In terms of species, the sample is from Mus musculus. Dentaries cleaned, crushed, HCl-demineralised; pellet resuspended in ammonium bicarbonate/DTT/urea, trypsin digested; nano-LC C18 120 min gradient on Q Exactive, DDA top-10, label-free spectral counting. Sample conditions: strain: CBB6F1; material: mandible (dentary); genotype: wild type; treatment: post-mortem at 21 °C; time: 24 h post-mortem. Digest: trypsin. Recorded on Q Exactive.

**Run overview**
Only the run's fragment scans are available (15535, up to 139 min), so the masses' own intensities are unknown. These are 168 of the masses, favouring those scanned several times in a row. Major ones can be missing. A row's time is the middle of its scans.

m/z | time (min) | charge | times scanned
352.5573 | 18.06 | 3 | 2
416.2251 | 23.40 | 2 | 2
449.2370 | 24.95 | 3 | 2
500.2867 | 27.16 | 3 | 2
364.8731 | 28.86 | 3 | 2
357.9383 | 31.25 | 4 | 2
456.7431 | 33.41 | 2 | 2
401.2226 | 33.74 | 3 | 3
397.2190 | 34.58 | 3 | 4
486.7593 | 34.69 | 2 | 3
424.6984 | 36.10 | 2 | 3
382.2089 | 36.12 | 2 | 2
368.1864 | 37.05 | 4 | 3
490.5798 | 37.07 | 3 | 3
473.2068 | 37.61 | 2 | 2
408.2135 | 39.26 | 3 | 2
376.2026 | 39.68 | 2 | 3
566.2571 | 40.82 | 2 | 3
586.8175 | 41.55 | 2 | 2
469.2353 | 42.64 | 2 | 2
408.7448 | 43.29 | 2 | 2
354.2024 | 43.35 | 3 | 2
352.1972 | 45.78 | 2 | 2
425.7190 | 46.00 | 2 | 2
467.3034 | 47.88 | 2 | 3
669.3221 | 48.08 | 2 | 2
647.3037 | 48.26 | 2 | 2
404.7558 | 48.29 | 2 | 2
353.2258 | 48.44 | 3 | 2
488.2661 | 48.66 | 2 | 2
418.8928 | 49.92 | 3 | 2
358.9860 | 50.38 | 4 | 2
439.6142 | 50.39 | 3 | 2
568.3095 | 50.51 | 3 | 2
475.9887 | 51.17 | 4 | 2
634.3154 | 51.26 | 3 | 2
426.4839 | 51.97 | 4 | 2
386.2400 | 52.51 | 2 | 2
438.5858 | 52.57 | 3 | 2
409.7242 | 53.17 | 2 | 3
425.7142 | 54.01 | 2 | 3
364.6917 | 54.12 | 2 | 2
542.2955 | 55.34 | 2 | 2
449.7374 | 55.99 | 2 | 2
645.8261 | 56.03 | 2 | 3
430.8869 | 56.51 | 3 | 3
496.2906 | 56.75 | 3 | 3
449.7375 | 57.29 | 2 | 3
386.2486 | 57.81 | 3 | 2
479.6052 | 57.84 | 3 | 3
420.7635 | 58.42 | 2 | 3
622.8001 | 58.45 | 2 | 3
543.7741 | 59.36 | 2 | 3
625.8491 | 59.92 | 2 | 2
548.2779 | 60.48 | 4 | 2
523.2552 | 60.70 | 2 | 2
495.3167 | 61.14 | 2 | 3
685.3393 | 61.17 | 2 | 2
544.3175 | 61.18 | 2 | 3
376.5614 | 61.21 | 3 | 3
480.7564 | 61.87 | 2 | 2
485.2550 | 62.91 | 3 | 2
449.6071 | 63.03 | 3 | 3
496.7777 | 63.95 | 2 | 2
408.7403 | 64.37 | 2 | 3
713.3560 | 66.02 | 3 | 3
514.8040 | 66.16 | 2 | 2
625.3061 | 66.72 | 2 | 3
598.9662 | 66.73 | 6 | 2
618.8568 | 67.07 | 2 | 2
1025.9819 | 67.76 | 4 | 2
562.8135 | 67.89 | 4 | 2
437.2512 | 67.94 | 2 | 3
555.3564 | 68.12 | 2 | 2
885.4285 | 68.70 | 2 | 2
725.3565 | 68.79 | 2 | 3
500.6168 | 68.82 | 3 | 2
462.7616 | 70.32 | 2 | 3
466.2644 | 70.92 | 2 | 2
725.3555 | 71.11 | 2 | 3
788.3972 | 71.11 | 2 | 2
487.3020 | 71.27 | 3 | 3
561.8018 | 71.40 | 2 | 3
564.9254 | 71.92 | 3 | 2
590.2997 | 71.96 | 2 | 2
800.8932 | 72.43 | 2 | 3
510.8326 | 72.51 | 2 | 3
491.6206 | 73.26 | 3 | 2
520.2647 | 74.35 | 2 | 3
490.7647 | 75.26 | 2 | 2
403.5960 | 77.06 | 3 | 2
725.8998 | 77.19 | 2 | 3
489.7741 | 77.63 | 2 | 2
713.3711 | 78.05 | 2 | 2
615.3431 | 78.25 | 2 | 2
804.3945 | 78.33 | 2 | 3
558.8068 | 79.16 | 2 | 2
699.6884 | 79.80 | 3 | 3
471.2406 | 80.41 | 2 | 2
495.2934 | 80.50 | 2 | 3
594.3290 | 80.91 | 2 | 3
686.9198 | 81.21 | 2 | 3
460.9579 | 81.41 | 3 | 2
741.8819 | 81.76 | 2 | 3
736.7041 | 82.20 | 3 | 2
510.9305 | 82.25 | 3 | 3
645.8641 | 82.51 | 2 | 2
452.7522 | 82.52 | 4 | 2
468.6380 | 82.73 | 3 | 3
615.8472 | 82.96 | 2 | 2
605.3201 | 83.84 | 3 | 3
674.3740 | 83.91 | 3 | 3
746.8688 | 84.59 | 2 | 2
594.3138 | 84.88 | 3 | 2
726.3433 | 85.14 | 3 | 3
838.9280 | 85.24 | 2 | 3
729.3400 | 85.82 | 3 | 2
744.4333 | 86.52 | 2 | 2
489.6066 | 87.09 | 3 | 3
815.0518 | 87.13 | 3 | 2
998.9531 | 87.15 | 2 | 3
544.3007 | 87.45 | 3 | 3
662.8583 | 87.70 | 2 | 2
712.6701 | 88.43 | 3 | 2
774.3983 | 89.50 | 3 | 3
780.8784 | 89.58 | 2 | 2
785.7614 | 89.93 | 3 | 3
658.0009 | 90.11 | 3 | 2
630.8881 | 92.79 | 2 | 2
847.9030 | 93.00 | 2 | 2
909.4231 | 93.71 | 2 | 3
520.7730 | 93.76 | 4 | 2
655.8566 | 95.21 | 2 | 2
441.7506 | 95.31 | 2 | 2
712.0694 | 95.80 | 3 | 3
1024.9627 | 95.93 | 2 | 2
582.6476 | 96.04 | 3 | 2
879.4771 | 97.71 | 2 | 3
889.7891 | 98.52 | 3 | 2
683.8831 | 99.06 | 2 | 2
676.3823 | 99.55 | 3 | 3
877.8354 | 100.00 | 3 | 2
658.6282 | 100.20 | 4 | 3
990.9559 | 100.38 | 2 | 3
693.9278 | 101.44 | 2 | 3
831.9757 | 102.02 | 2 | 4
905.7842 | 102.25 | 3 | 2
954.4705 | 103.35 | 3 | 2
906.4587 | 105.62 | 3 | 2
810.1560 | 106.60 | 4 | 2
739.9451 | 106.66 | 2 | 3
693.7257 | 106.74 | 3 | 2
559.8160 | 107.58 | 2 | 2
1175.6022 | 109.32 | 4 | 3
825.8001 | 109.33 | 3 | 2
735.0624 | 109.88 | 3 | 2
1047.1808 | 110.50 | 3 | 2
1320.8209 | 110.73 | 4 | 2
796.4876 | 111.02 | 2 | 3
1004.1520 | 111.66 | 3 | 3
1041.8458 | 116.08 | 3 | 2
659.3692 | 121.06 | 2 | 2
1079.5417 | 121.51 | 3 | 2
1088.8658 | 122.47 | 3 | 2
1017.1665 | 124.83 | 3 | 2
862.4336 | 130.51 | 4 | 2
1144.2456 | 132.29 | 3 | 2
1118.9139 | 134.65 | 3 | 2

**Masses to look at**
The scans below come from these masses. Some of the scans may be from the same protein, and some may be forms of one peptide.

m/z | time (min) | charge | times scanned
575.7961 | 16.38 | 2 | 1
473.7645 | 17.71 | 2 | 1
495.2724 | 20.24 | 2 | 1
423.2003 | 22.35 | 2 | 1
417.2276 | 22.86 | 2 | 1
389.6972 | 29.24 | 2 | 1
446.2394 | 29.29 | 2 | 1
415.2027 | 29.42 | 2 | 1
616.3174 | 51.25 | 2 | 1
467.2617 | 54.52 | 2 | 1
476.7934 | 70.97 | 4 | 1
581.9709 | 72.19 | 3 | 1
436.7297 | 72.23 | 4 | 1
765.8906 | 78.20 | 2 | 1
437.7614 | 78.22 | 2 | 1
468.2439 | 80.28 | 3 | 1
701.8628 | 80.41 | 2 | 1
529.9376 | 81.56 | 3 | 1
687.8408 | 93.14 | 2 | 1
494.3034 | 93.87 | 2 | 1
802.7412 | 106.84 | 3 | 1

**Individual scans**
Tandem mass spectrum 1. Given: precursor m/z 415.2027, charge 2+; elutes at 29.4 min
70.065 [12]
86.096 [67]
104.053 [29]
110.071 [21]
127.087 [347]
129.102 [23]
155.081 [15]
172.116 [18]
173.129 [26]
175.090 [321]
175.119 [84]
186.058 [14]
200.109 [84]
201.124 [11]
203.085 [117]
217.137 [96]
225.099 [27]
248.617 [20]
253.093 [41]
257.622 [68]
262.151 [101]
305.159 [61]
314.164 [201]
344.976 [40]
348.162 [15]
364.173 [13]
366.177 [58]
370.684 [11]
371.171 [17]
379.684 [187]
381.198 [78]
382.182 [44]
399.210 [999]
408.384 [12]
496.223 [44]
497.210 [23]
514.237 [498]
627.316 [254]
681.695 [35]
First choice: AMLDHSR (prob. 99%)
Peak identities: 86.096 [L/I immonium] | 104.053 [M immonium] | 110.071 [H immonium] | 175.090 [a2] | 175.119 [y1] | 203.085 [b2] | 225.099 [int(HS)] | 248.617 [y4-H2O^2+] | 253.093 [int(DH)] | 257.622 [y4^2+] | 262.151 [y2] | 305.159 [y5-H2O^2+] | 314.164 [y5^2+] | 366.177 [int(LDH)] | 371.171 [y6-NH3^2+] | 379.684 [y6^2+] | 381.198 [y3-H2O] | 382.182 [y3-NH3] | 399.210 [y3] | 496.223 [y4-H2O] | 497.210 [y4-NH3] | 514.237 [y4] | 627.316 [y5]

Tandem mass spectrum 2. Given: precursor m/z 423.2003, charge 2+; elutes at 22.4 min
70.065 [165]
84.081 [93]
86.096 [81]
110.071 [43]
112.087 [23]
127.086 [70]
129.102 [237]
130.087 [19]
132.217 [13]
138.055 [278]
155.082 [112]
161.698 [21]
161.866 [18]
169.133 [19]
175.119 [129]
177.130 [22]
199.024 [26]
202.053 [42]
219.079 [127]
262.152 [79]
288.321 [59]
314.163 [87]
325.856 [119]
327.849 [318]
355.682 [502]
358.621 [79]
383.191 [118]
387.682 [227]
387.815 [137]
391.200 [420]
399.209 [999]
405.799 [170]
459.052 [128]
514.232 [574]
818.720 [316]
Relative to scan 1, the neutral mass is about 16.00 Da heavier. Shared peaks include that scan's y1, y2, y3, y4 and y5^2+. Shifted by that mass, divided by the ion's charge: scan 1's b2 to 219.079, y6^2+ to 387.682.
First choice: AM[+15.9949]LDHSR (prob. 99%)
Peak identities: 86.096 [L/I immonium] | 110.071 [H immonium] | 112.087 [R-NH3 immonium] | 155.082 [b2-CH4SO] | 175.119 [y1] | 219.079 [b2] | 262.152 [y2] | 314.163 [y5^2+] | 355.682 [y6-CH4SO^2+] | 383.191 [b4-CH4SO] | 387.682 [y6^2+] | 391.200 [precursor-CH4SO^2+] | 399.209 [y3] | 514.232 [y4]

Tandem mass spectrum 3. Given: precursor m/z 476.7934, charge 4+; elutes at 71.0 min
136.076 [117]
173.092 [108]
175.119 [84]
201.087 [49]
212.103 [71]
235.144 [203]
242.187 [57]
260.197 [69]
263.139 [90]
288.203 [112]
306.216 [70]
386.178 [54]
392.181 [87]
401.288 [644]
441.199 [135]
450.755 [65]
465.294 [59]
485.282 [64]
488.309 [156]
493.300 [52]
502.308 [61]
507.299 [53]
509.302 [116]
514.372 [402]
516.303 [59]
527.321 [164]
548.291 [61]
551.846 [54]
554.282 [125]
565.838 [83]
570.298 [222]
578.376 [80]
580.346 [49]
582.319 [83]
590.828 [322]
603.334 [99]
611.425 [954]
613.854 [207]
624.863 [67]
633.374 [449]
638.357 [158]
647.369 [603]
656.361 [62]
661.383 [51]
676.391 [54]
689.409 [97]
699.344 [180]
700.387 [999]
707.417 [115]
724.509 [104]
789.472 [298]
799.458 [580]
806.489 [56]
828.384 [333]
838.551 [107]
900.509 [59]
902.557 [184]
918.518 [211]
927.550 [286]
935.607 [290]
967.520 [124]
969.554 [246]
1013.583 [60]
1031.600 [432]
First choice: YVELKKAHPNLPILIR (prob. 99%)
Peak identities: 136.076 [Y immonium] | 175.119 [y1] | 212.103 [int(PN)] | 235.144 [a2] | 242.187 [int(LK)] | 263.139 [b2] | 288.203 [y2] | 306.216 [y5^2+] | 392.181 [b3] | 401.288 [y3] | 465.294 [int(KKAH)] | 485.282 [b8^2+] | 514.372 [y4] | 582.319 [b10-NH3^2+] | 590.828 [b10^2+] | 611.425 [y5] | 647.369 [b11^2+] | 724.509 [y6] | 838.551 [y7] | 935.607 [y8] | 969.554 [b8]

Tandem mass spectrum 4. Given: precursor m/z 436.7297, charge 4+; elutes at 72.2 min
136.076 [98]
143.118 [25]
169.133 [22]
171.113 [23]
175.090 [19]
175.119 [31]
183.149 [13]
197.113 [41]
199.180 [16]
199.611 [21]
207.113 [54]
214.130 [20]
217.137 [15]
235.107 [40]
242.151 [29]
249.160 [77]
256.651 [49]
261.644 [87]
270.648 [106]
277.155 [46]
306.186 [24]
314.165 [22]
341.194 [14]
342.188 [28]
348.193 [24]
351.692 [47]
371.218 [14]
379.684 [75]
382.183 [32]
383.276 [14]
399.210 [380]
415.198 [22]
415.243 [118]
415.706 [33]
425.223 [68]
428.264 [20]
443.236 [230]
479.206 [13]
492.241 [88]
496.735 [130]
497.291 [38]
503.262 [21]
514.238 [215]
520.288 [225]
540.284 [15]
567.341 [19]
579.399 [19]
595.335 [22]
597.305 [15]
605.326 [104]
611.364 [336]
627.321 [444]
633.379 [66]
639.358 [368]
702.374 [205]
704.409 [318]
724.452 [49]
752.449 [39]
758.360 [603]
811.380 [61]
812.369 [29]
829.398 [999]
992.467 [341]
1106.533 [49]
Against scan 1, this peptide measures about 914.50 Da heavier. The peaks in common include scan 1's y1, y3, y4, y5, y5^2+ and y6^2+.
First choice: GRQTPVLYAMLDHSR (prob. 99%)
Peak identities: 136.076 [Y immonium] | 175.119 [y1] | 207.113 [int(YA-CO)] | 214.130 [b2] | 235.107 [int(YA)] | 249.160 [int(LY-CO)] | 261.644 [b5-H2O^2+] | 270.648 [b5^2+] | 277.155 [int(LY)] | 314.165 [y5^2+] | 342.188 [b3] | 348.193 [int(LYA)] | 379.684 [y6^2+] | 382.183 [y3-NH3] | 399.210 [y3] | 415.198 [y7^2+] | 415.243 [a4] | 425.223 [b4-H2O] | 443.236 [b4] | 496.735 [y8^2+] | 514.238 [y4] | 540.284 [b5] | 611.364 [a6] | 627.321 [y5] | 639.358 [b6] | 752.449 [b7] | 758.360 [y6] | 811.380 [y7-H2O] | 812.369 [y7-NH3] | 829.398 [y7] | 992.467 [y8]

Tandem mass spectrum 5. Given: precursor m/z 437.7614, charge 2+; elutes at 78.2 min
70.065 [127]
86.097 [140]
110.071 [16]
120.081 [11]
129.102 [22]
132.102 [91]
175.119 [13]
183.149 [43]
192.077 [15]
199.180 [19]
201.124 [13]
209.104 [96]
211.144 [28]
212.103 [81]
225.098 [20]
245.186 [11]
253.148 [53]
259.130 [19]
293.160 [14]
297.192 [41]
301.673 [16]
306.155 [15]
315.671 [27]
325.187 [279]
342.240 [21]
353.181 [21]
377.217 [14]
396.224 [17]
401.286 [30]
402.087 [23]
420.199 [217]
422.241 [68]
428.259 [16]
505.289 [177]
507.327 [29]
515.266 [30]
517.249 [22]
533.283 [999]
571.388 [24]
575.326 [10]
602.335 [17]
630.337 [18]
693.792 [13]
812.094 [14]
First choice: AHPNLPIL (prob. 99%)
Peak identities: 70.065 [P immonium] | 86.097 [L/I immonium] | 110.071 [H immonium] | 132.102 [y1] | 183.149 [int(LP-CO)] | 209.104 [b2] | 211.144 [int(LP)] | 212.103 [int(PN)] | 245.186 [y2] | 306.155 [b3] | 315.671 [b6^2+] | 325.187 [int(PNL)] | 342.240 [y3] | 420.199 [b4] | 422.241 [int(PNLP)] | 505.289 [a5] | 515.266 [b5-H2O] | 533.283 [b5] | 630.337 [b6]

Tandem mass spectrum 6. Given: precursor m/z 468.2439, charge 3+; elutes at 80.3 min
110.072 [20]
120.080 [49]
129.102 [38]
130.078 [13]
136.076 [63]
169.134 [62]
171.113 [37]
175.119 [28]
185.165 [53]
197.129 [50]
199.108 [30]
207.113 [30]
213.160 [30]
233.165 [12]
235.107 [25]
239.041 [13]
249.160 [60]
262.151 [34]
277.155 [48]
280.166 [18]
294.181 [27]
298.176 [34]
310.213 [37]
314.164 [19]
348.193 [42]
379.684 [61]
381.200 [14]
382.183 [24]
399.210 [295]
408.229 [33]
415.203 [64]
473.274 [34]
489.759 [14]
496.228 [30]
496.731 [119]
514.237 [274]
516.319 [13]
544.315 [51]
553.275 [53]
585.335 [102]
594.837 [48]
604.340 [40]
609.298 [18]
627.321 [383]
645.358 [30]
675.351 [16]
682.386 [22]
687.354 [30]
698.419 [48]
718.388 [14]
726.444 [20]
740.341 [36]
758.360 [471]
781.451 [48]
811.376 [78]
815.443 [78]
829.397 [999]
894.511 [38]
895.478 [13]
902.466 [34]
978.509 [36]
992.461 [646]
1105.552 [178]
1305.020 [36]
Compared with scan 4, the neutral mass is about 341.18 Da lighter. Recurring here: scan 4's y5, y5^2+, y6, y6^2+, y7, y7^2+, y8 and y8^2+. Moved by the same mass: scan 4's b5 to 199.108 (b2 here), b6 to 298.176 (b3 here).
First choice: TPVLYAMLDHSR (prob. 99%)
Peak identities: 110.072 [H immonium] | 136.076 [Y immonium] | 169.134 [int(PV-CO)] | 171.113 [a2] | 175.119 [y1] | 185.165 [int(VL-CO)] | 197.129 [int(PV)] | 199.108 [b2] | 207.113 [int(YA-CO)] | 213.160 [int(VL)] | 235.107 [int(YA)] | 249.160 [int(LY-CO)] | 262.151 [y2] | 277.155 [int(LY)] | 280.166 [b3-H2O] | 298.176 [b3] | 310.213 [int(PVL)] | 314.164 [y5^2+] | 348.193 [int(LYA)] | 379.684 [y6^2+] | 381.200 [y3-H2O] | 382.183 [y3-NH3] | 399.210 [y3] | 415.203 [y7^2+] | 473.274 [int(PVLY)] | 496.228 [y4-H2O] | 496.731 [y8^2+] | 514.237 [y4] | 544.315 [int(PVLYA)] | 553.275 [y9^2+] | 627.321 [y5] | 645.358 [b6] | 675.351 [int(PVLYAM)] | 758.360 [y6] | 829.397 [y7] | 992.461 [y8] | 1105.552 [y9]

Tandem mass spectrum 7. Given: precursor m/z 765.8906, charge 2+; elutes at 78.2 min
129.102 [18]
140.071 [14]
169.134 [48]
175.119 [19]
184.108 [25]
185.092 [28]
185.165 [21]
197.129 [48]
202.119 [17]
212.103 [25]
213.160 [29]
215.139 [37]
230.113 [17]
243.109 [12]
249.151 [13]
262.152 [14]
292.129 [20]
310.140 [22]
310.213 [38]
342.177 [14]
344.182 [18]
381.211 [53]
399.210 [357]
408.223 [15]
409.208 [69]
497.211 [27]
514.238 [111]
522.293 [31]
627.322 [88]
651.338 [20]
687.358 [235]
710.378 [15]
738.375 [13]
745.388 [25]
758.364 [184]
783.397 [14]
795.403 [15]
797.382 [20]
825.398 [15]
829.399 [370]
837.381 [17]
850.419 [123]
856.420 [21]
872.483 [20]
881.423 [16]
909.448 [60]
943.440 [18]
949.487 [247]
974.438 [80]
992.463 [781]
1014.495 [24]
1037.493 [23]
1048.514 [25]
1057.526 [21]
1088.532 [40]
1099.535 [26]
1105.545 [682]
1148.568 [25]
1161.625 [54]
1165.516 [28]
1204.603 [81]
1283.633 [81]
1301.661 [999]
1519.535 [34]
Relative to scan 6, this peptide measures about 128.06 Da heavier. Recurring here: scan 6's y2, y3, y4, y5, y6, y7, y8 and y9.
First choice: QTPVLYAMLDHSR (prob. 99%)
Peak identities: 169.134 [int(PV-CO)] | 175.119 [y1] | 185.165 [int(VL-CO)] | 197.129 [int(PV)] | 202.119 [a2] | 212.103 [b2-H2O] | 213.160 [int(VL)] | 230.113 [b2] | 262.152 [y2] | 310.140 [b3-NH3] | 310.213 [int(PVL)] | 399.210 [y3] | 408.223 [b4-H2O] | 409.208 [b4-NH3] | 497.211 [y4-NH3] | 514.238 [y4] | 522.293 [b5-NH3] | 627.322 [y5] | 651.338 [y11^2+] | 758.364 [y6] | 829.399 [y7] | 992.463 [y8] | 1105.545 [y9] | 1301.661 [y11]

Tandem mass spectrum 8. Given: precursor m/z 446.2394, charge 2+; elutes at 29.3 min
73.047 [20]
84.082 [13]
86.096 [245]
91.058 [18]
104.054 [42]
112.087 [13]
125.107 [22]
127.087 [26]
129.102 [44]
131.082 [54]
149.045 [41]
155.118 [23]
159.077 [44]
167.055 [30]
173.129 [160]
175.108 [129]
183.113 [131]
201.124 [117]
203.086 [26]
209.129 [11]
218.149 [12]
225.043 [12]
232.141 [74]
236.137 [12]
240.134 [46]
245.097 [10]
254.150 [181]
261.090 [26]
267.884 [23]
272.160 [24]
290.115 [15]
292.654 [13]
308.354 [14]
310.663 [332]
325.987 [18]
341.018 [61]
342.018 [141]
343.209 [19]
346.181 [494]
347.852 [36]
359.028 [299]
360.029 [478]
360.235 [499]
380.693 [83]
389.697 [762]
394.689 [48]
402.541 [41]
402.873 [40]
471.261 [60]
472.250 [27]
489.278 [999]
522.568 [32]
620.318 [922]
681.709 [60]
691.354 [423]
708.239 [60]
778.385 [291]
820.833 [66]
First choice: LSAMEKGR (prob. 99%)
Peak identities: 84.082 [K-NH3 immonium] | 86.096 [L/I immonium] | 104.054 [M immonium] | 112.087 [R-NH3 immonium] | 131.082 [int(SA-CO)] | 159.077 [int(SA)] | 173.129 [a2] | 183.113 [b2-H2O] | 201.124 [b2] | 203.086 [int(AM)] | 232.141 [y2] | 236.137 [y4-H2O^2+] | 254.150 [b3-H2O] | 261.090 [int(ME)] | 272.160 [b3] | 290.115 [int(SAM)] | 310.663 [y5^2+] | 343.209 [y3-NH3] | 346.181 [y6^2+] | 360.235 [y3] | 380.693 [y7-H2O^2+] | 389.697 [y7^2+] | 472.250 [y4-NH3] | 489.278 [y4] | 620.318 [y5] | 691.354 [y6] | 778.385 [y7]

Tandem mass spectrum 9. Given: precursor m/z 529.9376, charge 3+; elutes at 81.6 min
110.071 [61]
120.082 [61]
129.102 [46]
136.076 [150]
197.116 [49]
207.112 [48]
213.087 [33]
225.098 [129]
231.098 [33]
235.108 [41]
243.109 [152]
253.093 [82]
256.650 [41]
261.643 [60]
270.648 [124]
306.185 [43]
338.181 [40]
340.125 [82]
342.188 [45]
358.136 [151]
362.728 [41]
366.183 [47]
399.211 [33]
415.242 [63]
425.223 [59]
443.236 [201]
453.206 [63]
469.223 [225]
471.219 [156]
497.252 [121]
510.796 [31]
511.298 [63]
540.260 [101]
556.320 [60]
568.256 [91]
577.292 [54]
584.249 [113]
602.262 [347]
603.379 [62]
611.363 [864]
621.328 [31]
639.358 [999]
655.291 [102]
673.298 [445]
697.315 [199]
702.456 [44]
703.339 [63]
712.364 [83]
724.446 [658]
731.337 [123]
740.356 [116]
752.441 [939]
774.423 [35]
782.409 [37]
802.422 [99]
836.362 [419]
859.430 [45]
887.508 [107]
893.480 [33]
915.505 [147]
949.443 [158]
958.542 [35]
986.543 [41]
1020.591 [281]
Compared with scan 4, the neutral mass is about 156.10 Da lighter. Shared peaks include scan 4's b3, b4, b5^2+, b6 and b7. Shifted by that mass: scan 4's y3 to 243.109 (y2 here), y4 to 358.136 (y3 here), y5 to 471.219 (y4 here), y6 to 602.262 (y5 here), y7 to 673.298 (y6 here).
First choice: GRQTPVLYAMLDHS (prob. 99%)
Peak identities: 110.071 [H immonium] | 136.076 [Y immonium] | 207.112 [int(YA-CO)] | 225.098 [y2-H2O] | 235.108 [int(YA)] | 243.109 [y2] | 253.093 [int(DH)] | 261.643 [b5-H2O^2+] | 270.648 [b5^2+] | 340.125 [y3-H2O] | 342.188 [b3] | 358.136 [y3] | 415.242 [a4] | 425.223 [b4-H2O] | 443.236 [b4] | 453.206 [y4-H2O] | 471.219 [y4] | 584.249 [y5-H2O] | 602.262 [y5] | 611.363 [a6] | 639.358 [b6] | 655.291 [y6-H2O] | 673.298 [y6] | 724.446 [a7] | 752.441 [b7] | 836.362 [y7] | 887.508 [a8] | 915.505 [b8] | 949.443 [y8] | 958.542 [a9] | 986.543 [b9]

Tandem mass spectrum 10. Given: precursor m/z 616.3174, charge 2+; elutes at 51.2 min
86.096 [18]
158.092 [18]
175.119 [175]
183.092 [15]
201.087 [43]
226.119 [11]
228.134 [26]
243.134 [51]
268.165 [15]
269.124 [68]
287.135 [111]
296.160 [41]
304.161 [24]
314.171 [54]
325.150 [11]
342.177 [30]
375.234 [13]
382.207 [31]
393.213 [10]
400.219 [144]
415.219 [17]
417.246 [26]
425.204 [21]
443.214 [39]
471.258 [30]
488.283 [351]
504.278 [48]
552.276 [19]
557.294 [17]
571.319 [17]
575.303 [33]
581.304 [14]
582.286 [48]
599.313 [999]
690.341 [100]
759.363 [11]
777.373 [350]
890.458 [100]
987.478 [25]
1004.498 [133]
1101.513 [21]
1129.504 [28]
First choice: LNNLSADEVTR (prob. 99%)
Peak identities: 86.096 [L/I immonium] | 158.092 [y1-NH3] | 175.119 [y1] | 228.134 [b2] | 325.150 [b3-NH3] | 342.177 [b3] | 375.234 [y3] | 504.278 [y4] | 690.341 [y6] | 759.363 [y7-H2O] | 777.373 [y7] | 890.458 [y8] | 987.478 [y9-NH3] | 1004.498 [y9] | 1101.513 [y10-NH3]

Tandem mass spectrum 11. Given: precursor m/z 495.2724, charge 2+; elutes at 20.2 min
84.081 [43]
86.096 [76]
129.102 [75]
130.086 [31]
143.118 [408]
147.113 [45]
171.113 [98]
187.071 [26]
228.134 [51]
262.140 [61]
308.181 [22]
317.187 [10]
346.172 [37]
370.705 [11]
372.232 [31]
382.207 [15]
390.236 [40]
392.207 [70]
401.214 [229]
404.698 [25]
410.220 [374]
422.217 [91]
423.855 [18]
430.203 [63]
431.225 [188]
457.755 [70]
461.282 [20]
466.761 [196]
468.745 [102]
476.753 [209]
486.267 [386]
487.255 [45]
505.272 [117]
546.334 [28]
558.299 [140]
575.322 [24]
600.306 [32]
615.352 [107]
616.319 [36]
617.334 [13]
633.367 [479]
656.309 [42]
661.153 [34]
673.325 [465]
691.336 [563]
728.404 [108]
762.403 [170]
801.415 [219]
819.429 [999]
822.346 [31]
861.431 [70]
First choice: GLGESRKDK (prob. 99%)
Peak identities: 84.081 [K-NH3 immonium] | 86.096 [L/I immonium] | 129.102 [y1-H2O] | 130.086 [y1-NH3] | 143.118 [a2] | 147.113 [y1] | 171.113 [b2] | 187.071 [int(GE)] | 228.134 [b3] | 262.140 [y2] | 308.181 [y5-H2O^2+] | 317.187 [y5^2+] | 390.236 [y3] | 401.214 [y7-H2O^2+] | 410.220 [y7^2+] | 422.217 [b8^2+] | 430.203 [int(GESR)] | 457.755 [y8-H2O^2+] | 466.761 [y8^2+] | 486.267 [precursor-H2O^2+] | 546.334 [y4] | 600.306 [b6] | 615.352 [y5-H2O] | 633.367 [y5] | 728.404 [b7] | 762.403 [y6] | 801.415 [y7-H2O] | 819.429 [y7]

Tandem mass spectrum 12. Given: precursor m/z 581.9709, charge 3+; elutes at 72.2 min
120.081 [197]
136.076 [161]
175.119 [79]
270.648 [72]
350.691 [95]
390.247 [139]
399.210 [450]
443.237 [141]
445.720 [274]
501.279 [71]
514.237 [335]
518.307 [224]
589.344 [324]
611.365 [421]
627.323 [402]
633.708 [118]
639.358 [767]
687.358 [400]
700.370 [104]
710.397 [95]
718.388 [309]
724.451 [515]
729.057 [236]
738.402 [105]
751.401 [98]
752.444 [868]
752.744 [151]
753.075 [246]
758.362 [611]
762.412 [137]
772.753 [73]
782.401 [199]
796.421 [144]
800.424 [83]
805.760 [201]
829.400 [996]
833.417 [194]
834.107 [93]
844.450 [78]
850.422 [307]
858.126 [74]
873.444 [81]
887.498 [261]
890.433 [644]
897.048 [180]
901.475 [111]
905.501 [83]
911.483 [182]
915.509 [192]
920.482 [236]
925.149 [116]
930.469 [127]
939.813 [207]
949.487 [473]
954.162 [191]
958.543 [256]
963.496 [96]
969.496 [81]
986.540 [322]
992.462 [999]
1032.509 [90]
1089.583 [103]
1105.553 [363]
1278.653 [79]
Same neutral mass as scan 4, at another charge and at about the same time. Recurring here: that scan's b7, y1, y3, y4, y5, y6, y7 and y8.
First choice: GRQTPVLYAMLDHSR (prob. 99%)
Peak identities: 136.076 [Y immonium] | 175.119 [y1] | 270.648 [b5^2+] | 399.210 [y3] | 443.237 [b4] | 514.237 [y4] | 611.365 [a6] | 627.323 [y5] | 639.358 [b6] | 724.451 [a7] | 752.444 [b7] | 758.362 [y6] | 829.400 [y7] | 915.509 [b8] | 958.543 [a9] | 986.540 [b9] | 992.462 [y8] | 1105.553 [y9]

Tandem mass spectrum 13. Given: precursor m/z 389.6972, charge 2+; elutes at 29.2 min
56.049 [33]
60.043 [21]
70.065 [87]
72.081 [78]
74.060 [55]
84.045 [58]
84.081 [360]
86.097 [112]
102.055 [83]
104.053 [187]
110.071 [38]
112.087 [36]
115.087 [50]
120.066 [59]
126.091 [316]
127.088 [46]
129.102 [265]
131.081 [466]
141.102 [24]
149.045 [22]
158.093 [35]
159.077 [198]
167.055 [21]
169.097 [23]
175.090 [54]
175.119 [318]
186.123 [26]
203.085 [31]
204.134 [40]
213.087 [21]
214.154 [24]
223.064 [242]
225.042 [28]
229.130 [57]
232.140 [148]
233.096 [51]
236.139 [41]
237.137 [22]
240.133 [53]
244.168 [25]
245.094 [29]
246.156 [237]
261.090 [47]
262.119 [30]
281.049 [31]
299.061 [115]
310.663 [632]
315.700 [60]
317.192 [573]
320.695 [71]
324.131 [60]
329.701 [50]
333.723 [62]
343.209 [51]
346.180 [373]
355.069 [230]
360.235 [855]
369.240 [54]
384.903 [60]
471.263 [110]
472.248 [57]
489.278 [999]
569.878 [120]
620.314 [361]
Relative to scan 8, this peptide measures about 113.08 Da lighter. Shared peaks include scan 8's y2, y3, y4, y5, y5^2+ and y6^2+. Shifted by that mass: scan 8's b3 to 159.077 (b2 here).
First choice: SAMEKGR (prob. 99%)
Peak identities: 60.043 [a1] | 84.045 [E-H2O immonium] | 84.081 [K-NH3 immonium] | 102.055 [E immonium] | 104.053 [M immonium] | 112.087 [R-NH3 immonium] | 131.081 [a2] | 158.093 [y1-NH3] | 159.077 [b2] | 175.090 [int(AM-CO)] | 175.119 [y1] | 186.123 [int(KG)] | 203.085 [int(AM)] | 232.140 [y2] | 233.096 [int(ME-CO)] | 236.139 [y4-H2O^2+] | 261.090 [int(ME)] | 262.119 [a3] | 310.663 [y5^2+] | 343.209 [y3-NH3] | 346.180 [y6^2+] | 360.235 [y3] | 471.263 [y4-H2O] | 472.248 [y4-NH3] | 489.278 [y4] | 620.314 [y5]

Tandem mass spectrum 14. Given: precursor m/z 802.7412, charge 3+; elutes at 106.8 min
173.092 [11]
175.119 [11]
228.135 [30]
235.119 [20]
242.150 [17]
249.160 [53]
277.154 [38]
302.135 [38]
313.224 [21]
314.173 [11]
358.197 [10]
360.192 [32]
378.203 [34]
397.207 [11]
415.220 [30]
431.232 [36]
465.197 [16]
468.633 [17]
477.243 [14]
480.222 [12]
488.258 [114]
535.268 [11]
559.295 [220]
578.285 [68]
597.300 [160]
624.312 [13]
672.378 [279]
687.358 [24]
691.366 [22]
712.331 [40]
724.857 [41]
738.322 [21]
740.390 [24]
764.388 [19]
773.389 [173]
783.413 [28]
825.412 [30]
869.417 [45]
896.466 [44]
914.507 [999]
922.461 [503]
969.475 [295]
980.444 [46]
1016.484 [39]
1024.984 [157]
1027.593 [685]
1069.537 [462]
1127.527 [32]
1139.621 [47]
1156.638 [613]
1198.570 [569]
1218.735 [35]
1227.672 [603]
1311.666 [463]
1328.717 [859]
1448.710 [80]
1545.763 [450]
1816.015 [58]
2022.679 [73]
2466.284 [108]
First choice: VGALQFGSTPHLEFPLDSFSTR (prob. 99%)
Peak identities: 175.119 [y1] | 228.135 [b3] | 242.150 [int(GAL)] | 477.243 [int(PHLE)] | 535.268 [y9^2+] | 597.300 [y5] | 624.312 [int(PHLEF)] | 712.331 [y6] | 724.857 [y12^2+] | 764.388 [y13-H2O^2+] | 773.389 [y13^2+] | 825.412 [y7] | 896.466 [b17-H2O^2+] | 922.461 [y8] | 969.475 [y17^2+] | 1024.984 [y18-NH3^2+] | 1069.537 [y9] | 1198.570 [y10] | 1311.666 [y11] | 1448.710 [y12] | 1545.763 [y13]

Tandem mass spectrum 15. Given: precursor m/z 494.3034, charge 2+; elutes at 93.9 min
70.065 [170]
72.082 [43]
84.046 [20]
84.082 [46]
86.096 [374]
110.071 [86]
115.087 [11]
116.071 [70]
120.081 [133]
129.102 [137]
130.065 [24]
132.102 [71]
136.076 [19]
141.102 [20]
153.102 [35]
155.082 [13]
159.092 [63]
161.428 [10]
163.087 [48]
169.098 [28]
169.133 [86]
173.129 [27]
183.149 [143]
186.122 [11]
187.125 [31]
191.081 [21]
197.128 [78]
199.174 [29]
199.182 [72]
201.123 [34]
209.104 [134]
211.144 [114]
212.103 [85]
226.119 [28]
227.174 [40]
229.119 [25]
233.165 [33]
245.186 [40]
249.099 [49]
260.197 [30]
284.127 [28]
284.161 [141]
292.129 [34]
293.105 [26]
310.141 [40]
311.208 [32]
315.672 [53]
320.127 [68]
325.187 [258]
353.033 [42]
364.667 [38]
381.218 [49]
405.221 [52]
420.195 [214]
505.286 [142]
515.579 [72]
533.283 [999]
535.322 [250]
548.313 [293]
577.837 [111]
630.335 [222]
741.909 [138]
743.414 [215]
Relative to scan 5, the neutral mass is about 113.08 Da heavier. Recurring here: that scan's b2, b4, b5, b6, b6^2+, y1 and y2.
First choice: AHPNLPILI (prob. 98%)
Peak identities: 70.065 [P immonium] | 86.096 [L/I immonium] | 110.071 [H immonium] | 132.102 [y1] | 183.149 [int(LP-CO)] | 209.104 [b2] | 211.144 [int(LP)] | 212.103 [int(PN)] | 227.174 [y2-H2O] | 245.186 [y2] | 315.672 [b6^2+] | 325.187 [int(PNL)] | 420.195 [b4] | 505.286 [a5] | 533.283 [b5] | 535.322 [int(PNLPI)] | 630.335 [b6] | 743.414 [b7]

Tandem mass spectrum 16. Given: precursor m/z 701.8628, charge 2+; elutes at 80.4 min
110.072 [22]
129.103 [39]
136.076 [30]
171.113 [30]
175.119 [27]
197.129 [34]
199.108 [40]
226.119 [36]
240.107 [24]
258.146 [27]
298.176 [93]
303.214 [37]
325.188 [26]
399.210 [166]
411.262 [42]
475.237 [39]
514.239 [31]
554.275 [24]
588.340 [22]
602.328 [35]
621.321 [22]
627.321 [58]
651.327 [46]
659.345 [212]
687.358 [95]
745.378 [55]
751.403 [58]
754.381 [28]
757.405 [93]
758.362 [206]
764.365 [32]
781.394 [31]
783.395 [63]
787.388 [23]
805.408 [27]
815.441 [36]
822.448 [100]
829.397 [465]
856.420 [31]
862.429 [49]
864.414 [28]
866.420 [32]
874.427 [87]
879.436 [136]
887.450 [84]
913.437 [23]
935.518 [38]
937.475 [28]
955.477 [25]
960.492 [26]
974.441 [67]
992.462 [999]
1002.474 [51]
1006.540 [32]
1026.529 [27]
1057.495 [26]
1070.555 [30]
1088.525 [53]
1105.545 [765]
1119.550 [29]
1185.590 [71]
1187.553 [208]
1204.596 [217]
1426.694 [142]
The same neutral mass as scan 6, at another charge and at about the same time. The peaks in common include scan 6's y1, y3, y4, y5, y6, y7, y8 and y9.
First choice: TPVLYAMLDHSR (prob. 99%)
Peak identities: 110.072 [H immonium] | 136.076 [Y immonium] | 171.113 [a2] | 175.119 [y1] | 197.129 [int(PV)] | 199.108 [b2] | 298.176 [b3] | 399.210 [y3] | 411.262 [b4] | 514.239 [y4] | 627.321 [y5] | 758.362 [y6] | 829.397 [y7] | 992.462 [y8] | 1088.525 [y9-NH3] | 1105.545 [y9]

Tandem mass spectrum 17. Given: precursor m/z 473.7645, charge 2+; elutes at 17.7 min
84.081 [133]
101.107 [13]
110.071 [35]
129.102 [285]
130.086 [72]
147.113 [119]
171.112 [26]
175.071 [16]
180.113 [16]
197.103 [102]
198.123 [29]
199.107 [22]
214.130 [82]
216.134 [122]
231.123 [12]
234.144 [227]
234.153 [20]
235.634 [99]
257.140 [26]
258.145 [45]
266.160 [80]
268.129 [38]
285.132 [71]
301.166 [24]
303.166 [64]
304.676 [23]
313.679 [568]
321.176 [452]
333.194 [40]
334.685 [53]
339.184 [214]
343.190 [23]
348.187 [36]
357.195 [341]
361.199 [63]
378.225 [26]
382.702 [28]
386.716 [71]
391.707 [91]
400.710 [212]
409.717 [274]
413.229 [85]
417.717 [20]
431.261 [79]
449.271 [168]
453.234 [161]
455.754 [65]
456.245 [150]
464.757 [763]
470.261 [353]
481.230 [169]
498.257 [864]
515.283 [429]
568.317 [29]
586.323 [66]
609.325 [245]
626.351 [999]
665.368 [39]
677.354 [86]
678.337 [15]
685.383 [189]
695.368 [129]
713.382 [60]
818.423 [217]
First choice: GRFHKSSK (prob. 99%)
Peak identities: 84.081 [K-NH3 immonium] | 101.107 [K immonium] | 110.071 [H immonium] | 129.102 [y1-H2O] | 130.086 [y1-NH3] | 147.113 [y1] | 175.071 [int(SS)] | 197.103 [b2-NH3] | 214.130 [b2] | 216.134 [y2-H2O] | 234.144 [y2] | 257.140 [int(FH-CO)] | 266.160 [int(HK)] | 285.132 [int(FH)] | 303.166 [y3-H2O] | 304.676 [b5-H2O^2+] | 313.679 [b5^2+] | 321.176 [y3] | 343.190 [b3-H2O] | 348.187 [b6-H2O^2+] | 357.195 [b6^2+] | 361.199 [b3] | 391.707 [b7-H2O^2+] | 400.710 [b7^2+] | 413.229 [int(FHK)] | 431.261 [y4-H2O] | 449.271 [y4] | 464.757 [precursor-H2O^2+] | 470.261 [a4] | 481.230 [b4-NH3] | 498.257 [b4] | 568.317 [y5-H2O] | 609.325 [b5-NH3] | 626.351 [b5] | 685.383 [a6] | 695.368 [b6-H2O] | 713.382 [b6]

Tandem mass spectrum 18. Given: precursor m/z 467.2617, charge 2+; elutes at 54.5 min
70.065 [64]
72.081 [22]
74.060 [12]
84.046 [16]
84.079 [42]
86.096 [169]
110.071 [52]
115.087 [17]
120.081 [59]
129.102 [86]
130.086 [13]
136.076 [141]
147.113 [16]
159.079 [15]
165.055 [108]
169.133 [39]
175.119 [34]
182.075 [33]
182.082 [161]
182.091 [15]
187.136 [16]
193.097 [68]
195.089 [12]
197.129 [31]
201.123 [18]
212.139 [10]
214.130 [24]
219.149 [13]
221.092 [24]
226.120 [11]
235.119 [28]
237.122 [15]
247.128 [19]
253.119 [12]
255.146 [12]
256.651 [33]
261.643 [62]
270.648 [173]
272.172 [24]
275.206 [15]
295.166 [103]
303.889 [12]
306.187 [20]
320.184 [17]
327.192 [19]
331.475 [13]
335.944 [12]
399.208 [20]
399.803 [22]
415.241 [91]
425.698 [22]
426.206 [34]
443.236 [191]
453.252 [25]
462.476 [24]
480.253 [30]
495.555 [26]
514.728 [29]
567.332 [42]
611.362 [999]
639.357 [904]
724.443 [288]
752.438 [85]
Against scan 9, this peptide measures about 654.28 Da lighter. The peaks in common include that scan's b4, b5^2+, b6 and b7. Moved by the same mass: that scan's y7 to 182.082 (y1 here), y8 to 295.166 (y2 here).
First choice: GRQTPVLY (prob. 95%)
Peak identities: 70.065 [P immonium] | 72.081 [V immonium] | 74.060 [T immonium] | 84.046 [Q-NH3 immonium] | 86.096 [L/I immonium] | 136.076 [Y immonium] | 169.133 [int(PV-CO)] | 182.082 [y1] | 197.129 [int(PV)] | 214.130 [b2] | 261.643 [b5-H2O^2+] | 270.648 [b5^2+] | 295.166 [y2] | 320.184 [b6^2+] | 415.241 [a4] | 426.206 [b4-NH3] | 443.236 [b4] | 611.362 [a6] | 639.357 [b6] | 724.443 [a7] | 752.438 [b7]

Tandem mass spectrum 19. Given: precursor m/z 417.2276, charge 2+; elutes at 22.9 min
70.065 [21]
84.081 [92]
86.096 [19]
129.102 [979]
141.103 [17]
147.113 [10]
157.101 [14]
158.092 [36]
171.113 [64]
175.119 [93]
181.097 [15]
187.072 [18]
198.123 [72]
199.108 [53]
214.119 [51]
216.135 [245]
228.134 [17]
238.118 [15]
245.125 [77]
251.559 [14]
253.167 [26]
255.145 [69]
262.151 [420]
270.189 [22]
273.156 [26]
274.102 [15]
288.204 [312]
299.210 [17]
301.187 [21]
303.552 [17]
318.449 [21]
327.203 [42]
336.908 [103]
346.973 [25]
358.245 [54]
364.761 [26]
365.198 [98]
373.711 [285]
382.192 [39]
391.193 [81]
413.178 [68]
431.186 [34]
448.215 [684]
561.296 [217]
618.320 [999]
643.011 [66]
First choice: SKGLGESR (prob. 99%)
Peak identities: 84.081 [K-NH3 immonium] | 86.096 [L/I immonium] | 158.092 [y1-NH3] | 171.113 [int(GL)] | 175.119 [y1] | 187.072 [int(GE)] | 198.123 [b2-H2O] | 199.108 [b2-NH3] | 216.135 [b2] | 228.134 [int(GLG)] | 245.125 [y2-NH3] | 255.145 [b3-H2O] | 262.151 [y2] | 273.156 [b3] | 274.102 [int(GES)] | 299.210 [int(KGL)] | 365.198 [y7-NH3^2+] | 373.711 [y7^2+] | 391.193 [y3] | 431.186 [y4-NH3] | 448.215 [y4] | 561.296 [y5] | 618.320 [y6]

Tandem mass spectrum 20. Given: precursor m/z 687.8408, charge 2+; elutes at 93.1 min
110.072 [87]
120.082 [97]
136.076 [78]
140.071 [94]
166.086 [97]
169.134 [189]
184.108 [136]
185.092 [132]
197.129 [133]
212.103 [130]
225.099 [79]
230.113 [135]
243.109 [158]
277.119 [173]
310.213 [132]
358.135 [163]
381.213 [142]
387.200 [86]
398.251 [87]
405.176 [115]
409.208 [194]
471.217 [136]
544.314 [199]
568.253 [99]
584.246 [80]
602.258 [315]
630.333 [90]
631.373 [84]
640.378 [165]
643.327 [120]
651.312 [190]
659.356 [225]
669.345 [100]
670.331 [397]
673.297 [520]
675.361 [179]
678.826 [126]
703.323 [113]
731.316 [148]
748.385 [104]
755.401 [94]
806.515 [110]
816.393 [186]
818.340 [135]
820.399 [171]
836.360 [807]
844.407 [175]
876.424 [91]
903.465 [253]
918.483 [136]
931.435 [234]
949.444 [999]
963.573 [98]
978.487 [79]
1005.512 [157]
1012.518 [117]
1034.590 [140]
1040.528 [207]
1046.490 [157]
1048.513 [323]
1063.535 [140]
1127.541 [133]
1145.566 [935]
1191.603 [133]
Against scan 7, this peptide measures about 156.10 Da lighter. Recurring here: scan 7's b2. Moved by the same mass: scan 7's y3 to 243.109 (y2 here), y4 to 358.135 (y3 here), y5 to 471.217 (y4 here), y6 to 602.258 (y5 here), y7 to 673.297 (y6 here).
First choice: QTPVLYAMLDHS (prob. 99%)
Peak identities: 110.072 [H immonium] | 136.076 [Y immonium] | 169.134 [int(PV-CO)] | 197.129 [int(PV)] | 212.103 [b2-H2O] | 225.099 [y2-H2O] | 230.113 [b2] | 243.109 [y2] | 310.213 [int(PVL)] | 358.135 [y3] | 409.208 [b4-NH3] | 471.217 [y4] | 544.314 [int(PVLYA)] | 584.246 [y5-H2O] | 602.258 [y5] | 673.297 [y6] | 836.360 [y7] | 931.435 [y8-H2O] | 949.444 [y8] | 1048.513 [y9] | 1145.566 [y10]

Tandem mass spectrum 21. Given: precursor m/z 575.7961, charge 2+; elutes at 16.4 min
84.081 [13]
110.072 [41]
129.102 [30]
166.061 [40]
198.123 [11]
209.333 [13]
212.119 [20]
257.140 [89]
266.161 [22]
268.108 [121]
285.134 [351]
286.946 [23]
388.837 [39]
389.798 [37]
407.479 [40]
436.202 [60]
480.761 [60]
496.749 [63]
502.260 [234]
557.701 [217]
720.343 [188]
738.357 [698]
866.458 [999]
First choice: FHKSSKDSSK (prob. 90%)
Peak identities: 84.081 [K-NH3 immonium] | 110.072 [H immonium] | 129.102 [y1-H2O] | 257.140 [a2] | 266.161 [int(HK)] | 285.134 [b2] | 436.202 [y4] | 502.260 [y9^2+] | 720.343 [y7-H2O] | 738.357 [y7] | 866.458 [y8]

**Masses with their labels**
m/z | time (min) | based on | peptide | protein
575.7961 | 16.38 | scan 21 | FHKSSKDSSK | Mpz
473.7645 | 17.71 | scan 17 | GRFHKSSK | Mpz
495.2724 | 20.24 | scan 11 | GLGESRKDK | Mpz
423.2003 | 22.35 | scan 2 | AM[+15.9949]LDHSR | Mpz
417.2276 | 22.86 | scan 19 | SKGLGESR | Mpz
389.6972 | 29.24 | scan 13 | SAMEKGR | Mpz
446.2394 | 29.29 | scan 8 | LSAMEKGR | Mpz
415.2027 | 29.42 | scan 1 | AMLDHSR | Mpz
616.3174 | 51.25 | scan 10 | LNNLSADEVTR | Ndufa2
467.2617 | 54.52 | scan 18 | GRQTPVLY | Mpz
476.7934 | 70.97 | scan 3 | YVELKKAHPNLPILIR | Ndufa2
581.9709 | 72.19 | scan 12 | GRQTPVLYAMLDHSR | Mpz
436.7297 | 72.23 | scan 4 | GRQTPVLYAMLDHSR | Mpz
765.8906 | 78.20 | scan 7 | QTPVLYAMLDHSR | Mpz
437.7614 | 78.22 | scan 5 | AHPNLPIL | Ndufa2
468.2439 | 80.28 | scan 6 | TPVLYAMLDHSR | Mpz
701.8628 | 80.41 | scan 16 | TPVLYAMLDHSR | Mpz
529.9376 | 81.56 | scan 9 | GRQTPVLYAMLDHS | Mpz
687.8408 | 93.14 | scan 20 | QTPVLYAMLDHS | Mpz
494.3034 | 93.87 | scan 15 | AHPNLPILI | Ndufa2
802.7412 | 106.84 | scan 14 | VGALQFGSTPHLEFPLDSFSTR | Vwa2

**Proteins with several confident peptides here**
- Scans 1, 2, 4, 6, 7, 8, 9, 11, 12, 13, 16, 17, 18, 19, 20 and 21: 13 peptides of Myelin protein P0 (Mpz, P27573). These scans cover residues 194-211, 213-227 and 237-247 of its 248 residues.
- Scans 3, 5, 10 and 15: 4 peptides of NADH dehydrogenase [ubiquinone] 1 alpha subcomplex subunit 2 (Ndufa2, Q9CQ75). These scans cover residues 41-56 and 79-89 of its 99 residues.